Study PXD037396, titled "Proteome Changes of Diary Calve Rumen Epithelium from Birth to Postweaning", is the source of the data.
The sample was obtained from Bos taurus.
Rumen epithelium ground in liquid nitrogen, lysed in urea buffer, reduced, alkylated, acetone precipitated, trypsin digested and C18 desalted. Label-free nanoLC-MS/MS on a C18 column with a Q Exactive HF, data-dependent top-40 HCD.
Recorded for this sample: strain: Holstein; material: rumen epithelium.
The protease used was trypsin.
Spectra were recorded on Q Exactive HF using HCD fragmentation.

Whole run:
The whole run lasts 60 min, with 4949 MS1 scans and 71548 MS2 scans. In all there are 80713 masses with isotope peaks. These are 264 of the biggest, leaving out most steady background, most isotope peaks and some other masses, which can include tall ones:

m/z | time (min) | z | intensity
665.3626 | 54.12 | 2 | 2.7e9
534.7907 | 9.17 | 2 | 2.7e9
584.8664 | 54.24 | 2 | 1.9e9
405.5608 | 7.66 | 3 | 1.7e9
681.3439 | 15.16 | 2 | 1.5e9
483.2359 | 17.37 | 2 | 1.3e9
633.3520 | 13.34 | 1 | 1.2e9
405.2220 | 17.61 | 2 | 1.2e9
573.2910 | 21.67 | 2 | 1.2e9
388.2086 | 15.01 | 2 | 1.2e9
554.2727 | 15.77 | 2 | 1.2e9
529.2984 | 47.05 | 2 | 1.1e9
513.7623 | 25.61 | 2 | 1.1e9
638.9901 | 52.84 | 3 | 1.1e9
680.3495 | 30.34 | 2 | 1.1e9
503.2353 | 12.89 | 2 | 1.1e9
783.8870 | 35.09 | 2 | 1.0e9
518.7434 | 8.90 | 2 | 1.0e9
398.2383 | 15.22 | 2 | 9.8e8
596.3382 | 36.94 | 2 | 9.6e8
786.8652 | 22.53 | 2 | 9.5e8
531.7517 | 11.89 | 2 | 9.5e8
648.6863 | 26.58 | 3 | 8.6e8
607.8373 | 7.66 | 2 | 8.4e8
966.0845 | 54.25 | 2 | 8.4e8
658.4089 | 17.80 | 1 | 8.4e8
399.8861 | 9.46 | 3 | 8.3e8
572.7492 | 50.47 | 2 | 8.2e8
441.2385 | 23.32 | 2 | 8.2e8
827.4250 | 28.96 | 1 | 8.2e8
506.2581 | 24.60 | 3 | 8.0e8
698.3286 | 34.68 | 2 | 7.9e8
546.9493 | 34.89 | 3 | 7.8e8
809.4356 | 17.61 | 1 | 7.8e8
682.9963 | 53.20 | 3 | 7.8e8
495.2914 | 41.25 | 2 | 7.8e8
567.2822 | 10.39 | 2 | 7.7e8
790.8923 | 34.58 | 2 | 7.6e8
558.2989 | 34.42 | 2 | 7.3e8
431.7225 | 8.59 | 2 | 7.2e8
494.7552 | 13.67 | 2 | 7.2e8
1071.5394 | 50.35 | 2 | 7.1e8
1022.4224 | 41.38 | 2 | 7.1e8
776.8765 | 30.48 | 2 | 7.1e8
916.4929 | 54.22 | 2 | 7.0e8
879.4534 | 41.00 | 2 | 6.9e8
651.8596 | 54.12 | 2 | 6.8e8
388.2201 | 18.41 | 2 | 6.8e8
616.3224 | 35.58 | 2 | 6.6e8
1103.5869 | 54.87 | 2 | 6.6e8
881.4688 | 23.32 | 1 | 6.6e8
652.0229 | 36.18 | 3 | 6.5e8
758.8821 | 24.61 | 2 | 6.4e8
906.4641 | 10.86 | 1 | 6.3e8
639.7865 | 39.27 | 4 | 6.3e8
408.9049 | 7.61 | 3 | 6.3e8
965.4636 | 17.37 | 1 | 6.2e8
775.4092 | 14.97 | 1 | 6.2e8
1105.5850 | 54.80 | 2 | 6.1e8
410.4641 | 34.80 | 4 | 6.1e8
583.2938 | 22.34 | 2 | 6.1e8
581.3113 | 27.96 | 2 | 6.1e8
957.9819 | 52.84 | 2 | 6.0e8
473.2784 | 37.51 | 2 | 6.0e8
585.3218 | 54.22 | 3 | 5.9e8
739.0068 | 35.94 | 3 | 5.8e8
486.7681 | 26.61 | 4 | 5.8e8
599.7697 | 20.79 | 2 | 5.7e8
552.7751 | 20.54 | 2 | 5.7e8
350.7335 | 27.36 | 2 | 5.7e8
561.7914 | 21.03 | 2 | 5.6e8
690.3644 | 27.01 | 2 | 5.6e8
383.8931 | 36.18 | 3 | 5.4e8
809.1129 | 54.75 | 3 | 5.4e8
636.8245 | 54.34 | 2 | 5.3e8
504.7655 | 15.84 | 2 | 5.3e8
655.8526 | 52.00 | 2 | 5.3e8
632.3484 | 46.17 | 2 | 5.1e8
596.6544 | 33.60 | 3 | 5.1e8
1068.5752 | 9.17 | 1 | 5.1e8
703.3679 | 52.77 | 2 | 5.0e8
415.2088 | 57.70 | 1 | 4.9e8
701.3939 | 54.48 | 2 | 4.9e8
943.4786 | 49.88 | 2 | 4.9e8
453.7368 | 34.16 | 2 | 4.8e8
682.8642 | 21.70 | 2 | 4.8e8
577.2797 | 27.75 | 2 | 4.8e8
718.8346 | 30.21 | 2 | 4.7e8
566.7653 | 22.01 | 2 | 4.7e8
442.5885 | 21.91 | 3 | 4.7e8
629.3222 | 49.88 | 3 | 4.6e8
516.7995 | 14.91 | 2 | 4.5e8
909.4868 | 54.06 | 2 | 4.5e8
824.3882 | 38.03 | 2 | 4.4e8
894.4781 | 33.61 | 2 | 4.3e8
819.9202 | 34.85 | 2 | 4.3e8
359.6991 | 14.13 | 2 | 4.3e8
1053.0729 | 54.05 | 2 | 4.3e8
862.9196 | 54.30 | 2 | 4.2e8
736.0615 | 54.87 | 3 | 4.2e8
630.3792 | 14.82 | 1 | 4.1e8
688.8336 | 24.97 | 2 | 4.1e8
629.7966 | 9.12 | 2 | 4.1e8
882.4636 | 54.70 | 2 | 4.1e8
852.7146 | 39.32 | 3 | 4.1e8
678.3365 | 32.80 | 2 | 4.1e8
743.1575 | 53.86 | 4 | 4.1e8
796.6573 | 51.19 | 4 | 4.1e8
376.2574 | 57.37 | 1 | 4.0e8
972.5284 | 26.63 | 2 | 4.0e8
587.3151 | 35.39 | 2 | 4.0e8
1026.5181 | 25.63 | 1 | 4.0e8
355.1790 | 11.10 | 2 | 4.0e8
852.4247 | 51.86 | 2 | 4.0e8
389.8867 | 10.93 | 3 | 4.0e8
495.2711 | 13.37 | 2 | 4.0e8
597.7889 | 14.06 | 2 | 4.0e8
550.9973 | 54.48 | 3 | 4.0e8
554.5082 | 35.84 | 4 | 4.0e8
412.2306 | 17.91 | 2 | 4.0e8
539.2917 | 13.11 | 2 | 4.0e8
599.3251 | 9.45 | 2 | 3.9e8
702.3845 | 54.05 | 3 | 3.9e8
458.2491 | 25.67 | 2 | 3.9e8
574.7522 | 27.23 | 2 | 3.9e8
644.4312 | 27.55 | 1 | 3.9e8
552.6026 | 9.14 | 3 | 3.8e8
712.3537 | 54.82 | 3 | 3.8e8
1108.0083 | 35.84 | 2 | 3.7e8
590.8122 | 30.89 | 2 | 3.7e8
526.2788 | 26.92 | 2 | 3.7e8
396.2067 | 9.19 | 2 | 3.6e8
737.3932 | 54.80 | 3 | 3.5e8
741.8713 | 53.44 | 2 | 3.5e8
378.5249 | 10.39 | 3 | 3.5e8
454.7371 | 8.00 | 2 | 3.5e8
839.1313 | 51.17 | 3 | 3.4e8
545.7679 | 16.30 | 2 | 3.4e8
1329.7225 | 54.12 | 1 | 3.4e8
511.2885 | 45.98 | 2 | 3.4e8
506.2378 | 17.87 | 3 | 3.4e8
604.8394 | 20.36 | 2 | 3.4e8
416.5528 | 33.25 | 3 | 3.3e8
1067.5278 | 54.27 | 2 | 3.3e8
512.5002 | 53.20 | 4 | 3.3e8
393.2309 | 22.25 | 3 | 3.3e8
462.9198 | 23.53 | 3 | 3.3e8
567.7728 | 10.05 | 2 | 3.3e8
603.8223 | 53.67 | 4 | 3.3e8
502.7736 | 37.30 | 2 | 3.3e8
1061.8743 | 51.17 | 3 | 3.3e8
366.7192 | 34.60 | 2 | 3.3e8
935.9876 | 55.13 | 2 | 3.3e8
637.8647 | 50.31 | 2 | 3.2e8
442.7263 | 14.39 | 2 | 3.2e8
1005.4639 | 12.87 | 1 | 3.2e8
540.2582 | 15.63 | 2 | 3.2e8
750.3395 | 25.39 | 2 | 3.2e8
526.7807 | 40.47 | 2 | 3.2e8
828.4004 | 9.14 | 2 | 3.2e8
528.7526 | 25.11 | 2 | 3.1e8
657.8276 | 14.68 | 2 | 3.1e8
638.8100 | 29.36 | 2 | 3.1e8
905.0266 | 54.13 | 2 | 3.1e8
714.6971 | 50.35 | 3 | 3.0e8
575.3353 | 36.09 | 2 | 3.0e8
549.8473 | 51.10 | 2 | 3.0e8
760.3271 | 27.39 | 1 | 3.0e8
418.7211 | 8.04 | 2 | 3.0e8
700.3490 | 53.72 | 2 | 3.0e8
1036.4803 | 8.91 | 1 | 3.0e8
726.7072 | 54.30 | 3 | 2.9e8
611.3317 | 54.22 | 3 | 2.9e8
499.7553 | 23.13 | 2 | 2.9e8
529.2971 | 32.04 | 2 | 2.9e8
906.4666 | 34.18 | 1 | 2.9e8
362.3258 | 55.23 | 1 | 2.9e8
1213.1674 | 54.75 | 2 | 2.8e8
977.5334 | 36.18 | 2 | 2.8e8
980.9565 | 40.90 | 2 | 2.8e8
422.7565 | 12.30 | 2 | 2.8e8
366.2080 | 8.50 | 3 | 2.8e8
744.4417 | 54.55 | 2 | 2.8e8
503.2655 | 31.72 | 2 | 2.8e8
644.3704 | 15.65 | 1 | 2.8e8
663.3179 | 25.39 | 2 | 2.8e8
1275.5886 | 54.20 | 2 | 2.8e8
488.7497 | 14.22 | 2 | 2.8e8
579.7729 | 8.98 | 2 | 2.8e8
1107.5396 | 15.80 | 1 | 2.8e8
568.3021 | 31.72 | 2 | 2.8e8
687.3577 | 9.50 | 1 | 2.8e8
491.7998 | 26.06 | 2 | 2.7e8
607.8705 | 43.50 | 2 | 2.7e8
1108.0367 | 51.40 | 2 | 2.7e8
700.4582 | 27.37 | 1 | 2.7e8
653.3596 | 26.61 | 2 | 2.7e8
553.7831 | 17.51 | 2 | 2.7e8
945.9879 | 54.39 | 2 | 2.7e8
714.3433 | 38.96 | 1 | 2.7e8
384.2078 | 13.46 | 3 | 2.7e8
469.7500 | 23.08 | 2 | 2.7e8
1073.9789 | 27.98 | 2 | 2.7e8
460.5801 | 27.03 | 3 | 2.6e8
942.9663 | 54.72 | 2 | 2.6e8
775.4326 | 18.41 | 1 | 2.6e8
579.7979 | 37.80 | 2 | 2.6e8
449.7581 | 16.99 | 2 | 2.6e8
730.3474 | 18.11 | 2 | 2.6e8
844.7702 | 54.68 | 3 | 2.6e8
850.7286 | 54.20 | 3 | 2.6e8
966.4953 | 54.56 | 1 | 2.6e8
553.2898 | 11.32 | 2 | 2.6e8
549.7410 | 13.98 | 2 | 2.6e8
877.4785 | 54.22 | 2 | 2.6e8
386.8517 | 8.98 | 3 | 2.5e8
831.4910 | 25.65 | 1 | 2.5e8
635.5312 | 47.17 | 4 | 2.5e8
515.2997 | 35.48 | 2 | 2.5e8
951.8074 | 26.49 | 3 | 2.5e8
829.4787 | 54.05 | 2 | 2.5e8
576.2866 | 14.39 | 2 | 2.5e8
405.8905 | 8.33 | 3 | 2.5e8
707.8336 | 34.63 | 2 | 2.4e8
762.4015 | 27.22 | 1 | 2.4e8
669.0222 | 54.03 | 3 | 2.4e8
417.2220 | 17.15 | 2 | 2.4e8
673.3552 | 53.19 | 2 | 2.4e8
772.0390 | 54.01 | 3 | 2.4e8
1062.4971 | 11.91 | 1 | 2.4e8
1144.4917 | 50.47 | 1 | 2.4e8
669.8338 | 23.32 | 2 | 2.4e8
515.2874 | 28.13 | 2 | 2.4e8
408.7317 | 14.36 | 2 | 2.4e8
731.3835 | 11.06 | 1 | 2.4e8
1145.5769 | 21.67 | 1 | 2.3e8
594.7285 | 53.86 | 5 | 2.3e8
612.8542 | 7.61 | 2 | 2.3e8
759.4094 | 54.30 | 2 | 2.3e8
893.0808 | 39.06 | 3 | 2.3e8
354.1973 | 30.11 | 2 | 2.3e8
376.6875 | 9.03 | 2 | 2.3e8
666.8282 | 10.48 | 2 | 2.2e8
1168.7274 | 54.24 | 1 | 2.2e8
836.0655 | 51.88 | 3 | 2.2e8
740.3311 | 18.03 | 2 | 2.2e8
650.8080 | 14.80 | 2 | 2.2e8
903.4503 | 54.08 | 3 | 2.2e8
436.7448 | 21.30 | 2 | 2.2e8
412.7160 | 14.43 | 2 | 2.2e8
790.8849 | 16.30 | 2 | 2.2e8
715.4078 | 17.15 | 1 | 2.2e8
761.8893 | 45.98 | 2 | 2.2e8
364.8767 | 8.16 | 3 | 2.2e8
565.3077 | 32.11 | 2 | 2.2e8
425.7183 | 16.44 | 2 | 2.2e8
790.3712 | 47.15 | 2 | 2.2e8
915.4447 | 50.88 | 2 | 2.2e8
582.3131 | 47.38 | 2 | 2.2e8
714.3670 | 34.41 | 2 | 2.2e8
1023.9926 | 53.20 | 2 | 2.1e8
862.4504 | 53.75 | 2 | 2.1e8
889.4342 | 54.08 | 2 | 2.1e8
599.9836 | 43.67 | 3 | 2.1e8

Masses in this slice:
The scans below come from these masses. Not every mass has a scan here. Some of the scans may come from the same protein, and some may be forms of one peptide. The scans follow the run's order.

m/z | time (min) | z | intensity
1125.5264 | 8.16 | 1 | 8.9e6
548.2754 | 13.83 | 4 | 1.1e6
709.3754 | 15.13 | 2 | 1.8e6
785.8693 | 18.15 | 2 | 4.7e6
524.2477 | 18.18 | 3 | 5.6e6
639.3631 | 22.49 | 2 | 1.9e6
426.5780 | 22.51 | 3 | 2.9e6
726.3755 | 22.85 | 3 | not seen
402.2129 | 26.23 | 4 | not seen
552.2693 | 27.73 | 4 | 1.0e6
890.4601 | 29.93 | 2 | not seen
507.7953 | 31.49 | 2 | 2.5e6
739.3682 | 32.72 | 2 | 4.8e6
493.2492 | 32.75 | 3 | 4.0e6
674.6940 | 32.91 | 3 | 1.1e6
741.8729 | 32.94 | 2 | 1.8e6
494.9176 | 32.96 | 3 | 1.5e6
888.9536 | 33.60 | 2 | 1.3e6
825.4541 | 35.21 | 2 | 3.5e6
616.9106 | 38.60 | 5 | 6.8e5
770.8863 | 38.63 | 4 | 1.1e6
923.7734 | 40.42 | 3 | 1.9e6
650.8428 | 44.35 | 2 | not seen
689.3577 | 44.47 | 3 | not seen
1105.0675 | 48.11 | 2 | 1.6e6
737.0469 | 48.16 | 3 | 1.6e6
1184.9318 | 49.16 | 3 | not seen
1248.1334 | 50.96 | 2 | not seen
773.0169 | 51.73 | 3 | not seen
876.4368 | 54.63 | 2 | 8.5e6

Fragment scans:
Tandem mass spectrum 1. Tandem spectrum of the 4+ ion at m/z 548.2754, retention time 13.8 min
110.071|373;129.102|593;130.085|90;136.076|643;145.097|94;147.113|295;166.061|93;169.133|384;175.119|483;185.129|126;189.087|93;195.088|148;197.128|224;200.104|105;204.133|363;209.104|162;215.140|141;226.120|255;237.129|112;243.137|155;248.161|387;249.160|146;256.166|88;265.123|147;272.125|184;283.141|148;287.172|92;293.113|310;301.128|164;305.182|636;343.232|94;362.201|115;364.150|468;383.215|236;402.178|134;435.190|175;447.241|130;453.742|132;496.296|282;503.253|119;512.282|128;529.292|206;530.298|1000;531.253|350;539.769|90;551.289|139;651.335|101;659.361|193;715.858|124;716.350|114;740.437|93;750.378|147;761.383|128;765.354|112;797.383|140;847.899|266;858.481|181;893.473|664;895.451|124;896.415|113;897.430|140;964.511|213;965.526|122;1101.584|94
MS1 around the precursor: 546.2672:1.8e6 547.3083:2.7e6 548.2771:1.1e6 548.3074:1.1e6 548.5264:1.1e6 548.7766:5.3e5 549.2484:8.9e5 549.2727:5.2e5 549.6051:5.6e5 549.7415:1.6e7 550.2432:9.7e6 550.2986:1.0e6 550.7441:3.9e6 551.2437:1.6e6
Peak labels:
- imm(H), 110.071
- imm(Y), 136.076
- y1, 175.119
- b3-NH3, 283.141
- y3, 383.215
- y7 2+, 447.241
- y9 2+, 551.289
- y11 2+, 651.335
- y5, 659.361
- y12 2+, 715.858
- y13 2+, 797.383
- b15 2+, 847.899
- y7, 893.473
- y8, 964.511
Best match: GNKPVTYEEAHAPHYIAHR
Chance of being right: 0.99
From: Small ribosomal subunit protein uS3m (MRPS24, Q2M2T7)

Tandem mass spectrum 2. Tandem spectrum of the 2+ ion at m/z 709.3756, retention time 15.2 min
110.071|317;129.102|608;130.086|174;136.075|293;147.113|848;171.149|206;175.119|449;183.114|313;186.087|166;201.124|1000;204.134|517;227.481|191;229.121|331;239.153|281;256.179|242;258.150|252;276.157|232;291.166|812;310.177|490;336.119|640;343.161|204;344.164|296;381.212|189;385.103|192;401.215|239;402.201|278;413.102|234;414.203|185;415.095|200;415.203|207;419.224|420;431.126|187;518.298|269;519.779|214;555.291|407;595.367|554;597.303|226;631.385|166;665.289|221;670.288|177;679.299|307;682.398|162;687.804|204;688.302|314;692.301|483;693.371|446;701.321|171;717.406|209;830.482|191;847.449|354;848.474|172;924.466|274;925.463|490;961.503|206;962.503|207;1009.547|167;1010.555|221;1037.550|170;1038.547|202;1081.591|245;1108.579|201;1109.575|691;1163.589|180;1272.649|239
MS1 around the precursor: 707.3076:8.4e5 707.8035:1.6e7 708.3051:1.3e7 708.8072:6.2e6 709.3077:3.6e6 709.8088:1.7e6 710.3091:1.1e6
Peak labels:
- y1-H2O, 129.102
- y1-NH3, 130.086
- imm(Y), 136.075
- y1, 147.113
- b2-NH3, 239.153
- b2, 256.179
- y2, 310.177
- y3, 381.212
- b5, 555.291
- b9, 924.466
- a10, 1009.547
- b10, 1037.550
- b10 isotope, 1038.547
- b11, 1108.579
Best match: VRPSDGPSQIAYK
Chance of being right: 0.99
From: Envoplakin (EVPL, E1B9N6)

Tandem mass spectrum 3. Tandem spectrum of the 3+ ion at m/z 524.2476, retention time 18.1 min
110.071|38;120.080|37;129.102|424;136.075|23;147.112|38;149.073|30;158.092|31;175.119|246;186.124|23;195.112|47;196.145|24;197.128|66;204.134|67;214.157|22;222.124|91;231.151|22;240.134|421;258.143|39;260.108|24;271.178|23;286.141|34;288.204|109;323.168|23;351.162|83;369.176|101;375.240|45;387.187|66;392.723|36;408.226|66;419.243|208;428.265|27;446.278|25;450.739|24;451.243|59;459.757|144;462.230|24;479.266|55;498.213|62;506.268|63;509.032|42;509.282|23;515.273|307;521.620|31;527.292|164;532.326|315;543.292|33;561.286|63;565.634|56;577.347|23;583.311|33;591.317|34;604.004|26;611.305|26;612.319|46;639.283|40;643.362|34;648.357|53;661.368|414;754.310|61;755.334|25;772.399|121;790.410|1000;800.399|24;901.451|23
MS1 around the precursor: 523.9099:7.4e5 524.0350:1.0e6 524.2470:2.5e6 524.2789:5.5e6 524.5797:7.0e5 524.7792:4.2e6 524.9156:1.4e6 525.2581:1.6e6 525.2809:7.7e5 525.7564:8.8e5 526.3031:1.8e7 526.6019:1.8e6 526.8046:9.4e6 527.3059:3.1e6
Peak labels:
- imm(F), 120.080
- y1-H2O, 129.102
- y1, 147.112
- y2-H2O, 186.124
- y2, 204.134
- y5 2+, 240.134
- b3, 375.240
- y4, 408.226
- b4-H2O, 428.265
- b4, 446.278
- y5-NH3, 462.230
- y5, 479.266
- b5-NH3, 543.292
- y6, 639.283
- y7, 754.310
- b7-NH3, 800.399
Best match: KVFANQEDC(cam)AGFGK
Chance of being right: 0.99
From: a variant or close relative of Microsomal glutathione S-transferase 1 (MGST1, F1MXY2)
Probable co-eluting peptide: EKEELMLR (2+, m/z 524.28): y1 175.119, b2 258.143, y2 288.204, b3 387.187, y3 419.243, y4 532.326, y5 661.368, y6 790.410

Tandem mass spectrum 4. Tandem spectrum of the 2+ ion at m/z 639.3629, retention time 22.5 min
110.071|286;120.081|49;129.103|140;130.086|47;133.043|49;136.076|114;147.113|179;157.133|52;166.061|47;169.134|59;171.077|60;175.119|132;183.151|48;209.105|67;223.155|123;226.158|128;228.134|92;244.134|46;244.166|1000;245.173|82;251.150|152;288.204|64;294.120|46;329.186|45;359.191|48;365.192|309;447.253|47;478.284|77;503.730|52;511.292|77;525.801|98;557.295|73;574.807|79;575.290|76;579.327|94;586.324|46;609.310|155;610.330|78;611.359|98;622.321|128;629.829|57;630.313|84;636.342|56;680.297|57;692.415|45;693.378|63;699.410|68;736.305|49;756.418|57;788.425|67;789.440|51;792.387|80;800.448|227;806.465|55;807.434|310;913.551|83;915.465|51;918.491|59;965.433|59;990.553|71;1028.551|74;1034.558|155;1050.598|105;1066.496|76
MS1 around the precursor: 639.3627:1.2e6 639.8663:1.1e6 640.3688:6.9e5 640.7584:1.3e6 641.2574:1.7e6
Peak labels:
- imm(H), 110.071
- y1-H2O, 129.103
- y1-NH3, 130.086
- y1, 147.113
- internal-HL-CO, 223.155
- b2, 228.134
- y2, 244.166
- internal-HL, 251.150
- y3, 359.191
- b3, 365.192
- b4, 478.284
- y10 2+, 525.801
- b11-H2O 2+, 557.295
- b5, 579.327
- b6, 636.342
- b7, 693.378
- y7, 699.410
- b8-NH3, 789.440
- y8, 800.448
- b8, 806.465
- y9, 913.551
- b10, 1034.558
- y10, 1050.598
Best match: VQHLTGGLIDPK
Chance of being right: 0.99
From: Envoplakin (EVPL, E1B9N6)

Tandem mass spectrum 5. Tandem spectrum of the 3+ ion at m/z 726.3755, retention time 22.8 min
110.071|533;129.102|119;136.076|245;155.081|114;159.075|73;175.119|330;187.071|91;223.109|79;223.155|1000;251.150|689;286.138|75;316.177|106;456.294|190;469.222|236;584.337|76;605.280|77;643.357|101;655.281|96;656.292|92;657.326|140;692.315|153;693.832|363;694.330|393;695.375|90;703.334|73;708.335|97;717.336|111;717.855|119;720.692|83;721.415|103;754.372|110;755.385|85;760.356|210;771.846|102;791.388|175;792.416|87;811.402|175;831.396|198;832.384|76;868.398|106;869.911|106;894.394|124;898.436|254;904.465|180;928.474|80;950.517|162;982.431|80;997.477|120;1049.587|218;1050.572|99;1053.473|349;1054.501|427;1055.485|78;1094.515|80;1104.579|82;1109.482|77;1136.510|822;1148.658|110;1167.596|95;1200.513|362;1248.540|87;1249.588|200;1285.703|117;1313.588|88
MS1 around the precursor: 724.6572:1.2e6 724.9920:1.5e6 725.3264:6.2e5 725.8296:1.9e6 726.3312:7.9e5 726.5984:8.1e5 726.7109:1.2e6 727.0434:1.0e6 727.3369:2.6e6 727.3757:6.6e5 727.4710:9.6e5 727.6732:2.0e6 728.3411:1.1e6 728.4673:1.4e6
Peak labels:
- imm(H), 110.071
- imm(Y), 136.076
- b2, 159.075
- y1, 175.119
- y4, 456.294
- y12 2+, 643.357
- precursor-NH3 3+, 720.692
- y6, 721.415
- y9, 950.517
- y10, 1049.587
- y11, 1148.658
- y12, 1285.703
Best match: ASYNNTQIHVVSAAHQPLAR
Chance of being right: 0.90
From: Small ribosomal subunit protein uS11m (MRPS11, P82911)
Probable co-eluting peptide: HIM(ox)GQNVADYMR (2+, m/z 725.83): b2 251.150, y3 469.222, y7 868.398, y9 1053.473, y10 1200.513

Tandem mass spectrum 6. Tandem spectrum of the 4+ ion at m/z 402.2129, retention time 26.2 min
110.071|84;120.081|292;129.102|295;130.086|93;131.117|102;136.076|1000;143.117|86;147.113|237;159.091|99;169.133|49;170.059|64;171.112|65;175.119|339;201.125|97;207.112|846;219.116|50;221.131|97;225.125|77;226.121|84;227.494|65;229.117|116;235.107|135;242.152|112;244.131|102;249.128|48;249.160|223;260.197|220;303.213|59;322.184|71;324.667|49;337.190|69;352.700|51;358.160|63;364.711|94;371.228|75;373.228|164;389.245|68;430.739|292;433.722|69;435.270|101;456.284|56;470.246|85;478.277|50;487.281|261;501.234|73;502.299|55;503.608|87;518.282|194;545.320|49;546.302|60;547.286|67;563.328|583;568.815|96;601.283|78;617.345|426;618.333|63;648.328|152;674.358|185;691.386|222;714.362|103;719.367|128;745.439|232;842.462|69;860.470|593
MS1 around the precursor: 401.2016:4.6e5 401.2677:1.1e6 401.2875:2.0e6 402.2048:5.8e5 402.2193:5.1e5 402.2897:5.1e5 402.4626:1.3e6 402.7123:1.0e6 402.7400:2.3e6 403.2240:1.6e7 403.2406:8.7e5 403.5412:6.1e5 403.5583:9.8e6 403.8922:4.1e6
Peak labels:
- imm(F), 120.081
- y1-H2O, 129.102
- y1-NH3, 130.086
- imm(Y), 136.076
- y1, 147.113
- y2, 303.213
- y5 2+, 324.667
- y7 2+, 433.722
- y4, 547.286
- y5, 648.328
- y6, 719.367
Best match: KLFYSTFATEDRK
Chance of being right: 0.99
From: Enoyl-CoA hydratase, mitochondrial (ECHS1, Q58DM8)

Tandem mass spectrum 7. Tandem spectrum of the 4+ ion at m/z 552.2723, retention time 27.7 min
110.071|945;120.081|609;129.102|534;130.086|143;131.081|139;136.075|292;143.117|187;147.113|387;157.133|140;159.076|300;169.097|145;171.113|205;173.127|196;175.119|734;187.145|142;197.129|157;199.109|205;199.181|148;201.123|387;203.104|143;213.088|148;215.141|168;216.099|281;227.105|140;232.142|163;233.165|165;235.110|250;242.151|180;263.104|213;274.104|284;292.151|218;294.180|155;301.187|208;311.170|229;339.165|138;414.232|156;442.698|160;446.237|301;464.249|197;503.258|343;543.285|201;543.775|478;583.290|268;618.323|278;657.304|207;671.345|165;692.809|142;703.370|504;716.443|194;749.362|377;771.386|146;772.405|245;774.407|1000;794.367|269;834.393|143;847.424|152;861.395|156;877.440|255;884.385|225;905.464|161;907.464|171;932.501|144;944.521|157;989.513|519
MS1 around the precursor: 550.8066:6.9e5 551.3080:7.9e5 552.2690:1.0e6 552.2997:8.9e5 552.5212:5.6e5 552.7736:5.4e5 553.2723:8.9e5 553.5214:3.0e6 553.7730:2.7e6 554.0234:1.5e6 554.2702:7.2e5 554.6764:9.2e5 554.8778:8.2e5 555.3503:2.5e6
Peak labels:
- imm(H), 110.071
- b2-NH3, 169.097
- y1, 175.119
- y5 2+, 292.151
- y8 2+, 442.698
- y4, 446.237
- y5, 583.290
- y13 2+, 692.809
- y16 2+, 861.395
- y8, 884.385
Best match: KGWLSLHTGNLDGEDHAAER
Chance of being right: 0.90
From: Small ribosomal subunit protein uS3m (MRPS24, Q2M2T7)
Probable co-eluting peptide: SAGIASLGVGDR (2+, m/z 551.80): b2 159.076, b3 216.099, y5 503.258, y7 703.370, y8 774.407, y10 944.521

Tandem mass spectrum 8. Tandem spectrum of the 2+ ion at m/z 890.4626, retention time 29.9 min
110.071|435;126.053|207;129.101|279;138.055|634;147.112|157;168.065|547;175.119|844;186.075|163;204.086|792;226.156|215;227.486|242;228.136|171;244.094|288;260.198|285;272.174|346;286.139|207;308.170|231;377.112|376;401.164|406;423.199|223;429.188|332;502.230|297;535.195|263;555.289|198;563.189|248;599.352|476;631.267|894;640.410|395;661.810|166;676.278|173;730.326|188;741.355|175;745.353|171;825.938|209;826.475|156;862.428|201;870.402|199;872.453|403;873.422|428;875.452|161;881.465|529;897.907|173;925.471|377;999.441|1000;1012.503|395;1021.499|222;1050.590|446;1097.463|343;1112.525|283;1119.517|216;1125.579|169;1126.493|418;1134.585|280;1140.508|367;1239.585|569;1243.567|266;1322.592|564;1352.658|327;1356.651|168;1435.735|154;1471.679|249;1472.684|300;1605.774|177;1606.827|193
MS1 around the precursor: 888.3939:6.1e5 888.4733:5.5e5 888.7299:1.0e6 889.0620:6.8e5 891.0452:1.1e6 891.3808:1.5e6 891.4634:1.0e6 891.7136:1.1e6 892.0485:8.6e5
Peak labels:
- y1, 175.119
- y6, 640.410
- b7, 730.326
- y16 2+, 825.938
- y10, 1050.590
- b11, 1140.508
Best match: ELC(cam)GGGRPSPEPAALLR
Chance of being right: 0.90
From: A-kinase anchoring protein 1 (AKAP1, E1BMU6)

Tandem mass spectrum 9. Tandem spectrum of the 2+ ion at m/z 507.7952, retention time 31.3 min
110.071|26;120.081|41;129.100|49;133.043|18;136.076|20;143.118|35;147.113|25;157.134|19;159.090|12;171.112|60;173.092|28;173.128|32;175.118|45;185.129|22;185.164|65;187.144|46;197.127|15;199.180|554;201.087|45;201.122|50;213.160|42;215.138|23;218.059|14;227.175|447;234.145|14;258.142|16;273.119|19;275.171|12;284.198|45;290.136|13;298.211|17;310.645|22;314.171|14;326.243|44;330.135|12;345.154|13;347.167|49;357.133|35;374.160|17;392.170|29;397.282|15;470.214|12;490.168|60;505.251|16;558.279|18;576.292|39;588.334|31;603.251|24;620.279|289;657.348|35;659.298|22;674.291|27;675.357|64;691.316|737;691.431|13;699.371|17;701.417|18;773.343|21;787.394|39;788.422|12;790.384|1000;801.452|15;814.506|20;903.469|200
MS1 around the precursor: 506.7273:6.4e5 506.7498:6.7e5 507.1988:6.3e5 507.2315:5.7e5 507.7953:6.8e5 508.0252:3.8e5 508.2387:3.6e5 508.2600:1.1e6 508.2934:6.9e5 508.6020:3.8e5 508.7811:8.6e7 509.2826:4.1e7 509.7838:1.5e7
Peak labels:
- y1, 147.113
- a2, 173.092
- b2, 201.087
- y2-NH3, 258.142
- y2, 275.171
- b3, 314.171
- y5, 588.334
- y6, 701.417
- y7, 814.506
Best match: AELLALEQK
Chance of being right: 0.90
From: Envoplakin (EVPL, E1B9N6)

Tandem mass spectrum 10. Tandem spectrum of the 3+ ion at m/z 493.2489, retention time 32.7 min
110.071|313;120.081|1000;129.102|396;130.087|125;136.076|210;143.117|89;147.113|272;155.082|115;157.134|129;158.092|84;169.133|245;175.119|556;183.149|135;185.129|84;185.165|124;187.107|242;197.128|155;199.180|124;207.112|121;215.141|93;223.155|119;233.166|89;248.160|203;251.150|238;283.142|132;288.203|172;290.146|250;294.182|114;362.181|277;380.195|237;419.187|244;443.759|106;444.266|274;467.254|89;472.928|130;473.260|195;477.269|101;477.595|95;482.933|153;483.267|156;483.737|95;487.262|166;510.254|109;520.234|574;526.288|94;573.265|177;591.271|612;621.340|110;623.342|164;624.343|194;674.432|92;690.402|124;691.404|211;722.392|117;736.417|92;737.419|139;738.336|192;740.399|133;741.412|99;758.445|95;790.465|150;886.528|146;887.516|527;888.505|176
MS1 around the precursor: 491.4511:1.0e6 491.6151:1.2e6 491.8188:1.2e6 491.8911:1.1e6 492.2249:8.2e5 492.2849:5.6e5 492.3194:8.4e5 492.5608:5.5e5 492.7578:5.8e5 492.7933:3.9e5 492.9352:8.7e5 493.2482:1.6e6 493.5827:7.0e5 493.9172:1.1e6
Against scan 6, the neutral mass is about 128.10 Da lighter. Moved by the same mass: scan 6's y2 to 175.119 (y1 here), y4 to 419.187 (y3 here), y5 to 520.234 (y4 here), y6 to 591.271 (y5 here).
Peak labels:
- imm(F), 120.081
- imm(Y), 136.076
- y1-NH3, 158.092
- y1, 175.119
- y2, 290.146
- y3, 419.187
- y4, 520.234
- y5-H2O, 573.265
- y5, 591.271
- b5-H2O, 621.340
- b6-H2O, 722.392
- y6, 738.336
- b6, 740.399
Best match: KLFYSTFATEDR
Chance of being right: 0.99
From: Enoyl-CoA hydratase, mitochondrial (ECHS1, Q58DM8)

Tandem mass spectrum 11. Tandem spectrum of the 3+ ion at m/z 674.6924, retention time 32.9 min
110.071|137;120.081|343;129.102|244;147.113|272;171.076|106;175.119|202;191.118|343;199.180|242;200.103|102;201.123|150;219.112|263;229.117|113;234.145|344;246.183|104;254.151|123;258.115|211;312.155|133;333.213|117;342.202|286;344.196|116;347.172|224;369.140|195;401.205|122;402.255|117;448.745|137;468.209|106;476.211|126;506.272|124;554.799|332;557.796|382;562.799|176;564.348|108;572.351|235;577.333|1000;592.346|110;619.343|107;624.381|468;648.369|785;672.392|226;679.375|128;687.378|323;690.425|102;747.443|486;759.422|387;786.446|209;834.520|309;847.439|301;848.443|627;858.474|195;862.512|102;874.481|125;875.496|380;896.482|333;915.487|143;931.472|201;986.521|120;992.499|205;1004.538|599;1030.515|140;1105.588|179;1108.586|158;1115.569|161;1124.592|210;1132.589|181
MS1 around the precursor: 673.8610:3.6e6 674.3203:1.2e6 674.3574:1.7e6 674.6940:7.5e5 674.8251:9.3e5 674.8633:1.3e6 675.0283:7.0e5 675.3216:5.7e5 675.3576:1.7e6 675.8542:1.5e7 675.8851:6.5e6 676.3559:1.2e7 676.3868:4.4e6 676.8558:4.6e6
Peak labels:
- imm(H), 110.071
- y1, 175.119
- y6, 624.381
- y8, 834.520
- b9, 931.472
Best match: NSAHHISLAPC(cam)PLPAAPLR
Chance of being right: 0.90
From: A-kinase anchoring protein 1 (AKAP1, E1BMU6)

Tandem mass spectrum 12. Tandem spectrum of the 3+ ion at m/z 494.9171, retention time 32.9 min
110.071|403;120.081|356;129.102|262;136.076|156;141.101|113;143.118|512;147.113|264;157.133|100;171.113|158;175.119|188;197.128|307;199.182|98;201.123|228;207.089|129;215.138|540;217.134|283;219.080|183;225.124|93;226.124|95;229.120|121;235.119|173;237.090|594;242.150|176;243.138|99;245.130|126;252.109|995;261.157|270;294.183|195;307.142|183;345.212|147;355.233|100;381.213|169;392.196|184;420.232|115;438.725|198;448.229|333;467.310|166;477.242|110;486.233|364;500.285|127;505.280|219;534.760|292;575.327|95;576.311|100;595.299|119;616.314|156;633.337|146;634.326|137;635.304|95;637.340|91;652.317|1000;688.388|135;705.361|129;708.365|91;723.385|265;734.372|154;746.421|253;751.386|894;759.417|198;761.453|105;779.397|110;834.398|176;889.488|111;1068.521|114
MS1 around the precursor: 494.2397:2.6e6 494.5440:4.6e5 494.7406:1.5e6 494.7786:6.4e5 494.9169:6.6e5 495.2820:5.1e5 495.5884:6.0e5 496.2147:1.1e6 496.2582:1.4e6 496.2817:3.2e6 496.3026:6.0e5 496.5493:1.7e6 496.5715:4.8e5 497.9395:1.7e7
Peak labels:
- imm(H), 110.071
- imm(F), 120.081
- y1-H2O, 129.102
- a2, 143.118
- y1, 147.113
- b2, 171.113
- y2, 307.142
- y8 2+, 486.233
- y9 2+, 534.760
- y5-H2O, 616.314
- y5, 634.326
- y6, 705.361
- y7, 834.398
- y9, 1068.521
Best match: GLPFPHEAVEVC(cam)K
Chance of being right: 0.95
From: A-kinase anchoring protein 1 (AKAP1, E1BMU6)
Probable co-eluting peptide: HNPVFGVMS (2+, m/z 494.24): y2 237.090, b2 252.109, b4 448.229, b5 595.299, b6 652.317, b7 751.386

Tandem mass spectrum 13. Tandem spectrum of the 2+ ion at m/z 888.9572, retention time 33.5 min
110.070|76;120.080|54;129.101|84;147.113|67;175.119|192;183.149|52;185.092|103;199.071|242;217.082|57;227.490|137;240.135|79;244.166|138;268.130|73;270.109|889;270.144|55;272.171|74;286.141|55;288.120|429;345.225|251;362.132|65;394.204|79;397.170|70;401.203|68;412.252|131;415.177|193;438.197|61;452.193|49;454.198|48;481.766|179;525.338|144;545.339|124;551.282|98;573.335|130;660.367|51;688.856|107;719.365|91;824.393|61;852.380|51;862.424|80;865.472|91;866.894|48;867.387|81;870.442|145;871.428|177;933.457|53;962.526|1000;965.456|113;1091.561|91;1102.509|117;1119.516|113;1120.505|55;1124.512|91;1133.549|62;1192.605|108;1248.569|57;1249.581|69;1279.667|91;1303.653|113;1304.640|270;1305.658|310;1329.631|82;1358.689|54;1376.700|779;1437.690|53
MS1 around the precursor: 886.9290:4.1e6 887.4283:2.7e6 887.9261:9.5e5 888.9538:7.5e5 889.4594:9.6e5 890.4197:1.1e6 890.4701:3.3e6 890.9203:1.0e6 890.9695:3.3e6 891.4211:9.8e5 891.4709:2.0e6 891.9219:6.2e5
Peak labels:
- y1-H2O, 129.101
- y1, 147.113
- internal-PS, 185.092
- b2-H2O, 199.071
- b2, 217.082
- y2, 244.166
- internal-PST-H2O, 268.130
- b3-H2O, 270.109
- internal-PST, 286.141
- b3, 288.120
- b4, 401.203
- y4, 412.252
- internal-PPAGD, 438.197
- y10 2+, 481.766
- y5, 525.338
- internal-PPAGDL, 551.282
- y14 2+, 688.856
- y9, 865.472
- y10, 962.526
- y11, 1091.561
- b12-H2O, 1119.516
- y12, 1192.605
- y13, 1279.667
- y14-H2O, 1358.689
- y14, 1376.700
Best match: DTALPSTEPPAGDLPAPK
Chance of being right: 0.99
From: A-kinase anchoring protein 1 (AKAP1, E1BMU6)

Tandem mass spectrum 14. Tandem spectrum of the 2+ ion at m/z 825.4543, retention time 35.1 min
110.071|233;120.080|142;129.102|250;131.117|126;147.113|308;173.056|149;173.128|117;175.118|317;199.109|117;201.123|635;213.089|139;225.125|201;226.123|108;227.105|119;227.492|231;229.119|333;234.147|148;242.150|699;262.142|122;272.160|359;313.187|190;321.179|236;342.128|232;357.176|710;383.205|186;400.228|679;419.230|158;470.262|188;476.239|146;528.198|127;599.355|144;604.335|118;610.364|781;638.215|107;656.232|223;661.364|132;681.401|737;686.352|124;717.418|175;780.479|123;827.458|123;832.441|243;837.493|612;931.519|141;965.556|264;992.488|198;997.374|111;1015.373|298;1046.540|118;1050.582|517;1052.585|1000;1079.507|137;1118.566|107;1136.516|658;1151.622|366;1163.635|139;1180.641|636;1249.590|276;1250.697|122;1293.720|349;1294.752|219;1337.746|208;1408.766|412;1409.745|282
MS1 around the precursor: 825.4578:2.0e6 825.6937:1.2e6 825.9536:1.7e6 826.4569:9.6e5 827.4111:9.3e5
Peak labels:
- y1, 175.118
- a2, 201.123
- b2, 229.119
- internal-LQ, 242.150
- b3, 357.176
- y3-NH3, 383.205
- y3, 400.228
- b4, 470.262
- y5, 610.364
- y6, 681.401
- y7, 780.479
- y8, 837.493
- y9, 965.556
- y10, 1052.585
- y11-NH3, 1163.635
- y11, 1180.641
- b12, 1250.697
- y12, 1293.720
Best match: DLQLQSQGVAPLPQR
Chance of being right: 0.99
From: Envoplakin (EVPL, E1B9N6)
Probable co-eluting peptide: DGSGDSHPDFPEDADVDLKDVDK (3+, m/z 825.02): y1 147.113, b2 173.056, y6 717.418, y7 832.441, b10 1015.373, y9 1046.540

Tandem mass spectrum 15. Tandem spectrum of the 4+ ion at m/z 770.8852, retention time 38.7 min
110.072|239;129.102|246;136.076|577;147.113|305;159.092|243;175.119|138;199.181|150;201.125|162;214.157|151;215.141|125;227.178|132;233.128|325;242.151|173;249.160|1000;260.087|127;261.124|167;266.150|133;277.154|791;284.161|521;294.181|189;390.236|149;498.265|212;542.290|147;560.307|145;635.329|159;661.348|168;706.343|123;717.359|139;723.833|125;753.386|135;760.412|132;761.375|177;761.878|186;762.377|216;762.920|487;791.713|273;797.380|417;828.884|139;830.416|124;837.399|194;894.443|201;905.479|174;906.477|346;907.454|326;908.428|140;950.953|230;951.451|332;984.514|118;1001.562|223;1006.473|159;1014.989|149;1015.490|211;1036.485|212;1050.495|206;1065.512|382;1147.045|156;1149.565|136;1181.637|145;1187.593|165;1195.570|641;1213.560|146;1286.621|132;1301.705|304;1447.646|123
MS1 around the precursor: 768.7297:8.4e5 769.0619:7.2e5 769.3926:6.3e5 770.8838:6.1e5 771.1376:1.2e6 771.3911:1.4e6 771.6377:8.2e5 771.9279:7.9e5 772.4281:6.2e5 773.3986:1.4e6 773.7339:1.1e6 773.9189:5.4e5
Peak labels:
- imm(H), 110.072
- y1-H2O, 129.102
- imm(Y), 136.076
- y1, 147.113
- internal-IS, 201.125
- internal-IQ-CO, 214.157
- internal-TL, 215.141
- internal-PY-CO, 233.128
- internal-IQ, 242.151
- a2, 249.160
- internal-PY, 261.124
- b2, 277.154
- b3, 390.236
- y4, 498.265
- b5-H2O, 560.307
- y5, 635.329
- internal-PYTQNI, 717.359
- y12 2+, 723.833
- y20 3+, 797.380
- y14-NH3 2+, 828.884
- y14 2+, 837.399
- y8, 907.454
- y16 2+, 950.953
- y16 2+ isotope, 951.451
- y17-NH3 2+, 1006.473
- y17 2+, 1014.989
- y17 2+ isotope, 1015.490
- y9, 1036.485
- y18 2+, 1065.512
- y19 2+, 1147.045
- y10, 1149.565
- y20 2+, 1195.570
- y11, 1286.621
Best match: IYISTLPYTQNIQVC(cam)HIEGSQHHVDK
Chance of being right: 0.99
From: A-kinase anchoring protein 1 (AKAP1, E1BMU6)

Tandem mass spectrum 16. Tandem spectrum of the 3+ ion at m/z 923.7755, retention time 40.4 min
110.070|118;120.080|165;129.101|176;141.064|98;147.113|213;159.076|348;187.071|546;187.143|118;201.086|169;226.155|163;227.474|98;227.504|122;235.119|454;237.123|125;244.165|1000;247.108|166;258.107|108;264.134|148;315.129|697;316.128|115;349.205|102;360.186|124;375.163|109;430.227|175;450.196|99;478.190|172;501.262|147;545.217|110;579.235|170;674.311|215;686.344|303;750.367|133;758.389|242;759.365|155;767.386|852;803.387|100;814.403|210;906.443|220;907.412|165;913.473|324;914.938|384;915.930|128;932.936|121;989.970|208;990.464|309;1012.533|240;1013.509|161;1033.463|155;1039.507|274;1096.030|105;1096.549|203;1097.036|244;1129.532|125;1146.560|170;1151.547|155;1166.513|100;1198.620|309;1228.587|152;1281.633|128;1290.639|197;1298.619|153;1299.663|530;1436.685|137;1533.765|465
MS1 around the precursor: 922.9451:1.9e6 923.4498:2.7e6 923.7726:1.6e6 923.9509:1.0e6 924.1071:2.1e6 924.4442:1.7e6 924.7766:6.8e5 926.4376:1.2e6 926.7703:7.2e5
Peak labels:
- imm(H), 110.070
- y1-H2O, 129.101
- y1, 147.113
- a2, 159.076
- b2, 187.071
- y2-H2O, 226.155
- internal-PH, 235.119
- y2, 244.165
- internal-EQ, 258.107
- b3, 315.129
- y4, 430.227
- a4, 450.196
- b4, 478.190
- y5, 501.262
- b5, 579.235
- b6-H2O, 674.311
- y7, 686.344
- y14-H2O 2+, 758.389
- y14 2+, 767.386
- y8, 814.403
- y9, 913.473
- y18 2+, 989.970
- y18 2+ isotope, 990.464
- y10, 1012.533
- y19 2+, 1039.507
- y20 2+, 1096.030
- y21 2+, 1146.560
- y11, 1198.620
- y12, 1299.663
- y14, 1533.765
Best match: GEQYTLVDNTDPHTWVVQGQAGEPK
Chance of being right: 0.99
From: Envoplakin (EVPL, E1B9N6)

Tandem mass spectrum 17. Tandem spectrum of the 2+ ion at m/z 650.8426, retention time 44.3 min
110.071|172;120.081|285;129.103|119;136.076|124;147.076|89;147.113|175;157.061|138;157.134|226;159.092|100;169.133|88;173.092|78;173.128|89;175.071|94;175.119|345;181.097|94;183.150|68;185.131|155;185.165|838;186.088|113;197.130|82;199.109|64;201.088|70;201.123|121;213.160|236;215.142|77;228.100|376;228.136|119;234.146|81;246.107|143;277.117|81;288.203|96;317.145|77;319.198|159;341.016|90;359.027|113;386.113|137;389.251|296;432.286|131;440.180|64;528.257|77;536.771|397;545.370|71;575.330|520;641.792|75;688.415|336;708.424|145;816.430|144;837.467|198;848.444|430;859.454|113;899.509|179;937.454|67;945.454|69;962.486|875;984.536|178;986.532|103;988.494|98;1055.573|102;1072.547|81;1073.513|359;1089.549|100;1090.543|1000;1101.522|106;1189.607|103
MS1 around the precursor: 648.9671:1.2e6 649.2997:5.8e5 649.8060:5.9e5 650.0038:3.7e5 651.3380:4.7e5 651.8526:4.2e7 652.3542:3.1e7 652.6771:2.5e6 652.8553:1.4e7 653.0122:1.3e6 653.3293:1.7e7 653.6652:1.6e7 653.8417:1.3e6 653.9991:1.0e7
Peak labels:
- imm(F), 120.081
- y1-H2O, 129.103
- imm(Y), 136.076
- a2, 147.076
- y1, 147.113
- b2-H2O, 157.061
- b2, 175.071
- y2-NH3, 201.123
- b3-H2O, 228.100
- b3, 246.107
- b4, 317.145
- y3, 319.198
- y4, 432.286
- internal-FEY, 440.180
- y5, 545.370
- y6, 708.424
- y7, 837.467
- y8, 984.536
- y9, 1055.573
Best match: SSAAFEYIITAK
Chance of being right: 0.99
From: Enoyl-CoA hydratase, mitochondrial (ECHS1, Q58DM8)

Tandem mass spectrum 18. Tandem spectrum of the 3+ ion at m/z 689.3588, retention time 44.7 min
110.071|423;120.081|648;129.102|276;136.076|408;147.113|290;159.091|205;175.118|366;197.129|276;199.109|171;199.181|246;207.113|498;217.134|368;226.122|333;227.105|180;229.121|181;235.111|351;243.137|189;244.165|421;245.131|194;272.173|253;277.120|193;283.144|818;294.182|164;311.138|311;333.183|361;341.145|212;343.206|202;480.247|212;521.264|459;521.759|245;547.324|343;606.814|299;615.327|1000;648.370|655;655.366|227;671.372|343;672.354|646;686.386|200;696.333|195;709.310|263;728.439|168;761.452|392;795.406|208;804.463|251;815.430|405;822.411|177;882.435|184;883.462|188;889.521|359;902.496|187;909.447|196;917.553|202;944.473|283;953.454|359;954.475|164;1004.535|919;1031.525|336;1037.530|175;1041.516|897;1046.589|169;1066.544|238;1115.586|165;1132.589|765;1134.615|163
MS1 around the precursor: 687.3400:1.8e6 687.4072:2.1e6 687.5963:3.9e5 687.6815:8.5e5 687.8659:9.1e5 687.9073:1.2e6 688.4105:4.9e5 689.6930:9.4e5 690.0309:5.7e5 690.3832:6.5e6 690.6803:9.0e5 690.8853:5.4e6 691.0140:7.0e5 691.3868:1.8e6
Peak labels:
- y1, 175.118
- a2, 199.181
- y2, 272.173
- y3, 343.206
- y9 2+, 521.264
- b6, 655.366
- y6, 686.386
- y7, 815.430
- b8, 883.462
- y8, 944.473
- y9, 1041.516
Best match: LLEEAVVEAAPEEETLAPR
Chance of being right: 0.99
From: A-kinase anchoring protein 1 (AKAP1, E1BMU6)

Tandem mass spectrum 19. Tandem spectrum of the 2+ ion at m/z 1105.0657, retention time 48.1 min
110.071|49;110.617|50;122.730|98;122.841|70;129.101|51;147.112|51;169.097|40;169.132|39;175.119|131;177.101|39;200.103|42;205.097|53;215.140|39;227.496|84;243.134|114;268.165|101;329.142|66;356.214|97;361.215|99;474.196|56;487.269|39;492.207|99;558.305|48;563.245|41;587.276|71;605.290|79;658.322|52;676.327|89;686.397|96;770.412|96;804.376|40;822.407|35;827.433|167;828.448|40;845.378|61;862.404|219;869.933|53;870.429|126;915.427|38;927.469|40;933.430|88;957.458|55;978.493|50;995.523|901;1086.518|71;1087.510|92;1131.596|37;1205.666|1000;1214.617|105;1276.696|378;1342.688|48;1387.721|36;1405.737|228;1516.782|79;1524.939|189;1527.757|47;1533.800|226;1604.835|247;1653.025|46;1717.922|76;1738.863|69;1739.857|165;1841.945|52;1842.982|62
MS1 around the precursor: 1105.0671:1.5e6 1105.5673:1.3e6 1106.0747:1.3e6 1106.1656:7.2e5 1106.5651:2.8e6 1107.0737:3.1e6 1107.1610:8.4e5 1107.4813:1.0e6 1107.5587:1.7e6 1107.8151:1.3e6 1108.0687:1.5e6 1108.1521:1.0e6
Peak labels:
- internal-AP, 169.097
- y1, 175.119
- a2, 177.101
- internal-AQ, 200.103
- b2, 205.097
- internal-AQE, 329.142
- b5-H2O, 474.196
- b5, 492.207
- b6-H2O, 587.276
- b6, 605.290
- b7-H2O, 658.322
- b7, 676.327
- y7, 770.412
- y8, 827.433
- b9, 933.430
- y10-NH3, 978.493
- y10, 995.523
- y12, 1205.666
- y13, 1276.696
- y14-H2O, 1387.721
- y14, 1405.737
- y15-NH3, 1516.782
- y15, 1533.800
- y16, 1604.835
- y17, 1717.922
Best match: GFESALAQEAPIPAGPGALQER
Chance of being right: 0.99
From: Envoplakin (EVPL, E1B9N6)

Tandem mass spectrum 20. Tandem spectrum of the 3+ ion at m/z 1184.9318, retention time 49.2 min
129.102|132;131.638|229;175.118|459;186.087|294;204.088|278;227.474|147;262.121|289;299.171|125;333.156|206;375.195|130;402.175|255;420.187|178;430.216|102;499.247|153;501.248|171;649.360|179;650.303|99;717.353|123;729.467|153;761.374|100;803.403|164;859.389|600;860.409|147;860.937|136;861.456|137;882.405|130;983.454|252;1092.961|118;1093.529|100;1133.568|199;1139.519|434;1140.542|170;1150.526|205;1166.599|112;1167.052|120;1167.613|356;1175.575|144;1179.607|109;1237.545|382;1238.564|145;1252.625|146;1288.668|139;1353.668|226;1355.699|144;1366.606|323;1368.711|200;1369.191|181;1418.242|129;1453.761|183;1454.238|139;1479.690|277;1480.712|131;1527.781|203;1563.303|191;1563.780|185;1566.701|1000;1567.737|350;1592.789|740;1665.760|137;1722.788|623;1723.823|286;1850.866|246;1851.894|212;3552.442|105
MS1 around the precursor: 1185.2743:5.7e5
Peak labels:
- y1, 175.118
- b2, 186.087
- b3, 299.171
- y3, 375.195
- b5, 499.247
- b7, 717.353
- y17 2+, 860.937
- y8, 882.405
- y9, 983.454
- y22 2+, 1133.568
- y11, 1139.519
- y12, 1252.625
- y13, 1353.668
- b27-H2O 2+, 1355.699
- y26 2+, 1369.191
- y28 2+, 1454.238
- y29 2+, 1527.781
- y30 2+, 1563.303
- y16, 1592.789
Best match: ANLEAFAVDKDITITN(deam)DKPAATIGVTGSFTDAER
Chance of being right: 0.85
From: Kinesin-like protein (KIF5B, A0A3Q1MXL6)

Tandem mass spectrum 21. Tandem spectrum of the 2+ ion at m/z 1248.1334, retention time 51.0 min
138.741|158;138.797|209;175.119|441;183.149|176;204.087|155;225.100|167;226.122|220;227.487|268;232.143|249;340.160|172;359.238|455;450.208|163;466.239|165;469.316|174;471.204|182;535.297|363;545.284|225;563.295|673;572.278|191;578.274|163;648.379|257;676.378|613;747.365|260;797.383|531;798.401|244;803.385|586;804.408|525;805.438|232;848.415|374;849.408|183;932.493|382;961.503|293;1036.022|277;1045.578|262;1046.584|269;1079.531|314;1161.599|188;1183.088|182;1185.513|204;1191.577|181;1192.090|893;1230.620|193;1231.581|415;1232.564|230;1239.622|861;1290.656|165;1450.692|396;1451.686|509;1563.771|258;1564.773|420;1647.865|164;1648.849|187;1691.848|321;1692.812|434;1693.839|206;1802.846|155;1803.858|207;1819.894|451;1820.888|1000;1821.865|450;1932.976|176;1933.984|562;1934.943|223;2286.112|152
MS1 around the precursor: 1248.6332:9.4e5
Peak labels:
- y1, 175.119
- a2, 183.149
- y3, 359.238
- internal-PQSH, 450.208
- internal-QSHI, 466.239
- a5, 535.297
- b5-H2O, 545.284
- b5, 563.295
- b6, 676.378
- y7, 747.365
- y8, 848.415
- b8, 932.493
- y9, 961.503
- b9, 1045.578
- b9 isotope, 1046.584
- y11, 1161.599
- y21-NH3 2+, 1183.088
- y21 2+, 1191.577
- precursor-NH3 2+, 1239.622
- y12, 1290.656
- y13, 1450.692
- y13 isotope, 1451.686
- y14, 1563.771
- y14 isotope, 1564.773
- b14, 1647.865
- y15, 1691.848
- y16-NH3, 1802.846
- y16-NH3 isotope, 1803.858
- y16, 1819.894
- y17, 1932.976
Best match: IPQSHIQQIC(cam)ETVLTSGEDLAR
Chance of being right: 0.99
From: Glutathione S-transferase LANCL1 (LANCL1, F1MVX2)

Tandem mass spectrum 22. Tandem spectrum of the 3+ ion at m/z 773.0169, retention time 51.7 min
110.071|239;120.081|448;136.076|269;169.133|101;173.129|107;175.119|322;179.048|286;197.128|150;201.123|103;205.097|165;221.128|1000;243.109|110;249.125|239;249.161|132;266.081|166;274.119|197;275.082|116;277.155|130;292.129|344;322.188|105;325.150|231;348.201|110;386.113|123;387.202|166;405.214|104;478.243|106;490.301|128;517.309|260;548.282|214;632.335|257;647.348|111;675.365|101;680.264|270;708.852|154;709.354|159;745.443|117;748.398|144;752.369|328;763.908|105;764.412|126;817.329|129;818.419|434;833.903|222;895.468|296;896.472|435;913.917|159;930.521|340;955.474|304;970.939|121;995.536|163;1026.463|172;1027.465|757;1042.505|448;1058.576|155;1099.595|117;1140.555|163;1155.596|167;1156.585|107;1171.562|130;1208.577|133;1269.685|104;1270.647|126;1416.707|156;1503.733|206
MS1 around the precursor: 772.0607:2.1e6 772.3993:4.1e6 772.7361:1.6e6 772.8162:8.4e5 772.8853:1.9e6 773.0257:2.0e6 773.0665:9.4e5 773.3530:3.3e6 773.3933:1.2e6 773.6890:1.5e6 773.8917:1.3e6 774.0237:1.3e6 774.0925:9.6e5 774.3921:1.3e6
Peak labels:
- imm(H), 110.071
- imm(F), 120.081
- imm(Y), 136.076
- internal-LS-CO, 173.129
- y1, 175.119
- internal-LS, 201.123
- internal-GF, 205.097
- a2, 221.128
- internal-QN, 243.109
- b2, 249.125
- internal-NC(cam), 275.082
- internal-GFLS, 405.214
- y7 2+, 478.243
- y4, 517.309
- y5, 632.335
- y12 2+, 708.852
- y12 2+ isotope, 709.354
- y13 2+, 752.369
- y6, 818.419
- y14 2+, 833.903
- y15 2+, 913.917
- y7, 955.474
- y16 2+, 970.939
- y17-NH3 2+, 1026.463
- y8, 1042.505
- y9, 1155.596
- y12, 1416.707
- y13, 1503.733
Best match: TFQNC(cam)YSGGFLSHWDQLTR
Chance of being right: 0.99
From: Enoyl-CoA hydratase, mitochondrial (ECHS1, Q58DM8)

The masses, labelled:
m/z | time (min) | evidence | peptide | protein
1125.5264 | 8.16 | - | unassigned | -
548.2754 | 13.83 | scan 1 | GNKPVTYEEAHAPHYIAHR | MRPS24
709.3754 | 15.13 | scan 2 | VRPSDGPSQIAYK | EVPL
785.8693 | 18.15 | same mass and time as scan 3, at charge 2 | KVFANQEDC(cam)AGFGK | a variant or close relative of MGST1
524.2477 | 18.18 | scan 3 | KVFANQEDC(cam)AGFGK | a variant or close relative of MGST1
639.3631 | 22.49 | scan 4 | VQHLTGGLIDPK | EVPL
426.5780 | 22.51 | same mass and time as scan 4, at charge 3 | VQHLTGGLIDPK | EVPL
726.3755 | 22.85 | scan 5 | ASYNNTQIHVVSAAHQPLAR | MRPS11
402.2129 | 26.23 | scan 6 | KLFYSTFATEDRK | ECHS1
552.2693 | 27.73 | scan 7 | KGWLSLHTGNLDGEDHAAER | MRPS24
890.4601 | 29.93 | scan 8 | ELC(cam)GGGRPSPEPAALLR | AKAP1
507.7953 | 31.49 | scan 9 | AELLALEQK | EVPL
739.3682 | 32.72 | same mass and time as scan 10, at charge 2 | KLFYSTFATEDR | ECHS1
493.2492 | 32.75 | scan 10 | KLFYSTFATEDR | ECHS1
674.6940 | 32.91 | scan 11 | NSAHHISLAPC(cam)PLPAAPLR | AKAP1
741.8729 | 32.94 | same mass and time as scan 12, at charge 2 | GLPFPHEAVEVC(cam)K | AKAP1
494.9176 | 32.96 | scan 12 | GLPFPHEAVEVC(cam)K | AKAP1
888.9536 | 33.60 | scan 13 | DTALPSTEPPAGDLPAPK | AKAP1
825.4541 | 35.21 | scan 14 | DLQLQSQGVAPLPQR | EVPL
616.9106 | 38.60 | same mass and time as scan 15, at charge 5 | IYISTLPYTQNIQVC(cam)HIEGSQHHVDK | AKAP1
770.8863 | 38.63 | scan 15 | IYISTLPYTQNIQVC(cam)HIEGSQHHVDK | AKAP1
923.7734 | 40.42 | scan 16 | GEQYTLVDNTDPHTWVVQGQAGEPK | EVPL
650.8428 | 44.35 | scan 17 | SSAAFEYIITAK | ECHS1
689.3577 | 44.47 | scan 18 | LLEEAVVEAAPEEETLAPR | AKAP1
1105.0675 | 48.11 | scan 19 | GFESALAQEAPIPAGPGALQER | EVPL
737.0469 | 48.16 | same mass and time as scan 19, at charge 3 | GFESALAQEAPIPAGPGALQER | EVPL
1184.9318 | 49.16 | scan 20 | ANLEAFAVDKDITITN(deam)DKPAATIGVTGSFTDAER | KIF5B
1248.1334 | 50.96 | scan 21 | IPQSHIQQIC(cam)ETVLTSGEDLAR | LANCL1
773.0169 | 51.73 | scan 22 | TFQNC(cam)YSGGFLSHWDQLTR | ECHS1
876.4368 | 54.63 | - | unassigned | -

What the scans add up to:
- Scans 1 and 7: 2 peptides of Small ribosomal subunit protein uS3m (MRPS24, Q2M2T7). These scans cover residues 47-85 of its 167 residues.
- Scans 2, 4, 9, 14, 16 and 19: 6 peptides of Envoplakin (EVPL, E1B9N6). These scans cover residues 394-408, 434-458, 644-665, 768-780, 1052-1060 and 1921-1932 of its 2017 residues.
- Scans 6, 10, 17 and 22: 4 peptides of Enoyl-CoA hydratase, mitochondrial (ECHS1, Q58DM8). These scans cover residues 29-40, 107-125 and 261-273 of its 290 residues.
- Scans 8, 11, 12, 13, 15 and 18: 6 peptides of A-kinase anchoring protein 1 (AKAP1, E1BMU6). These scans cover residues 74-90, 143-155, 235-253, 356-373, 394-412 and 581-606 of its 843 residues.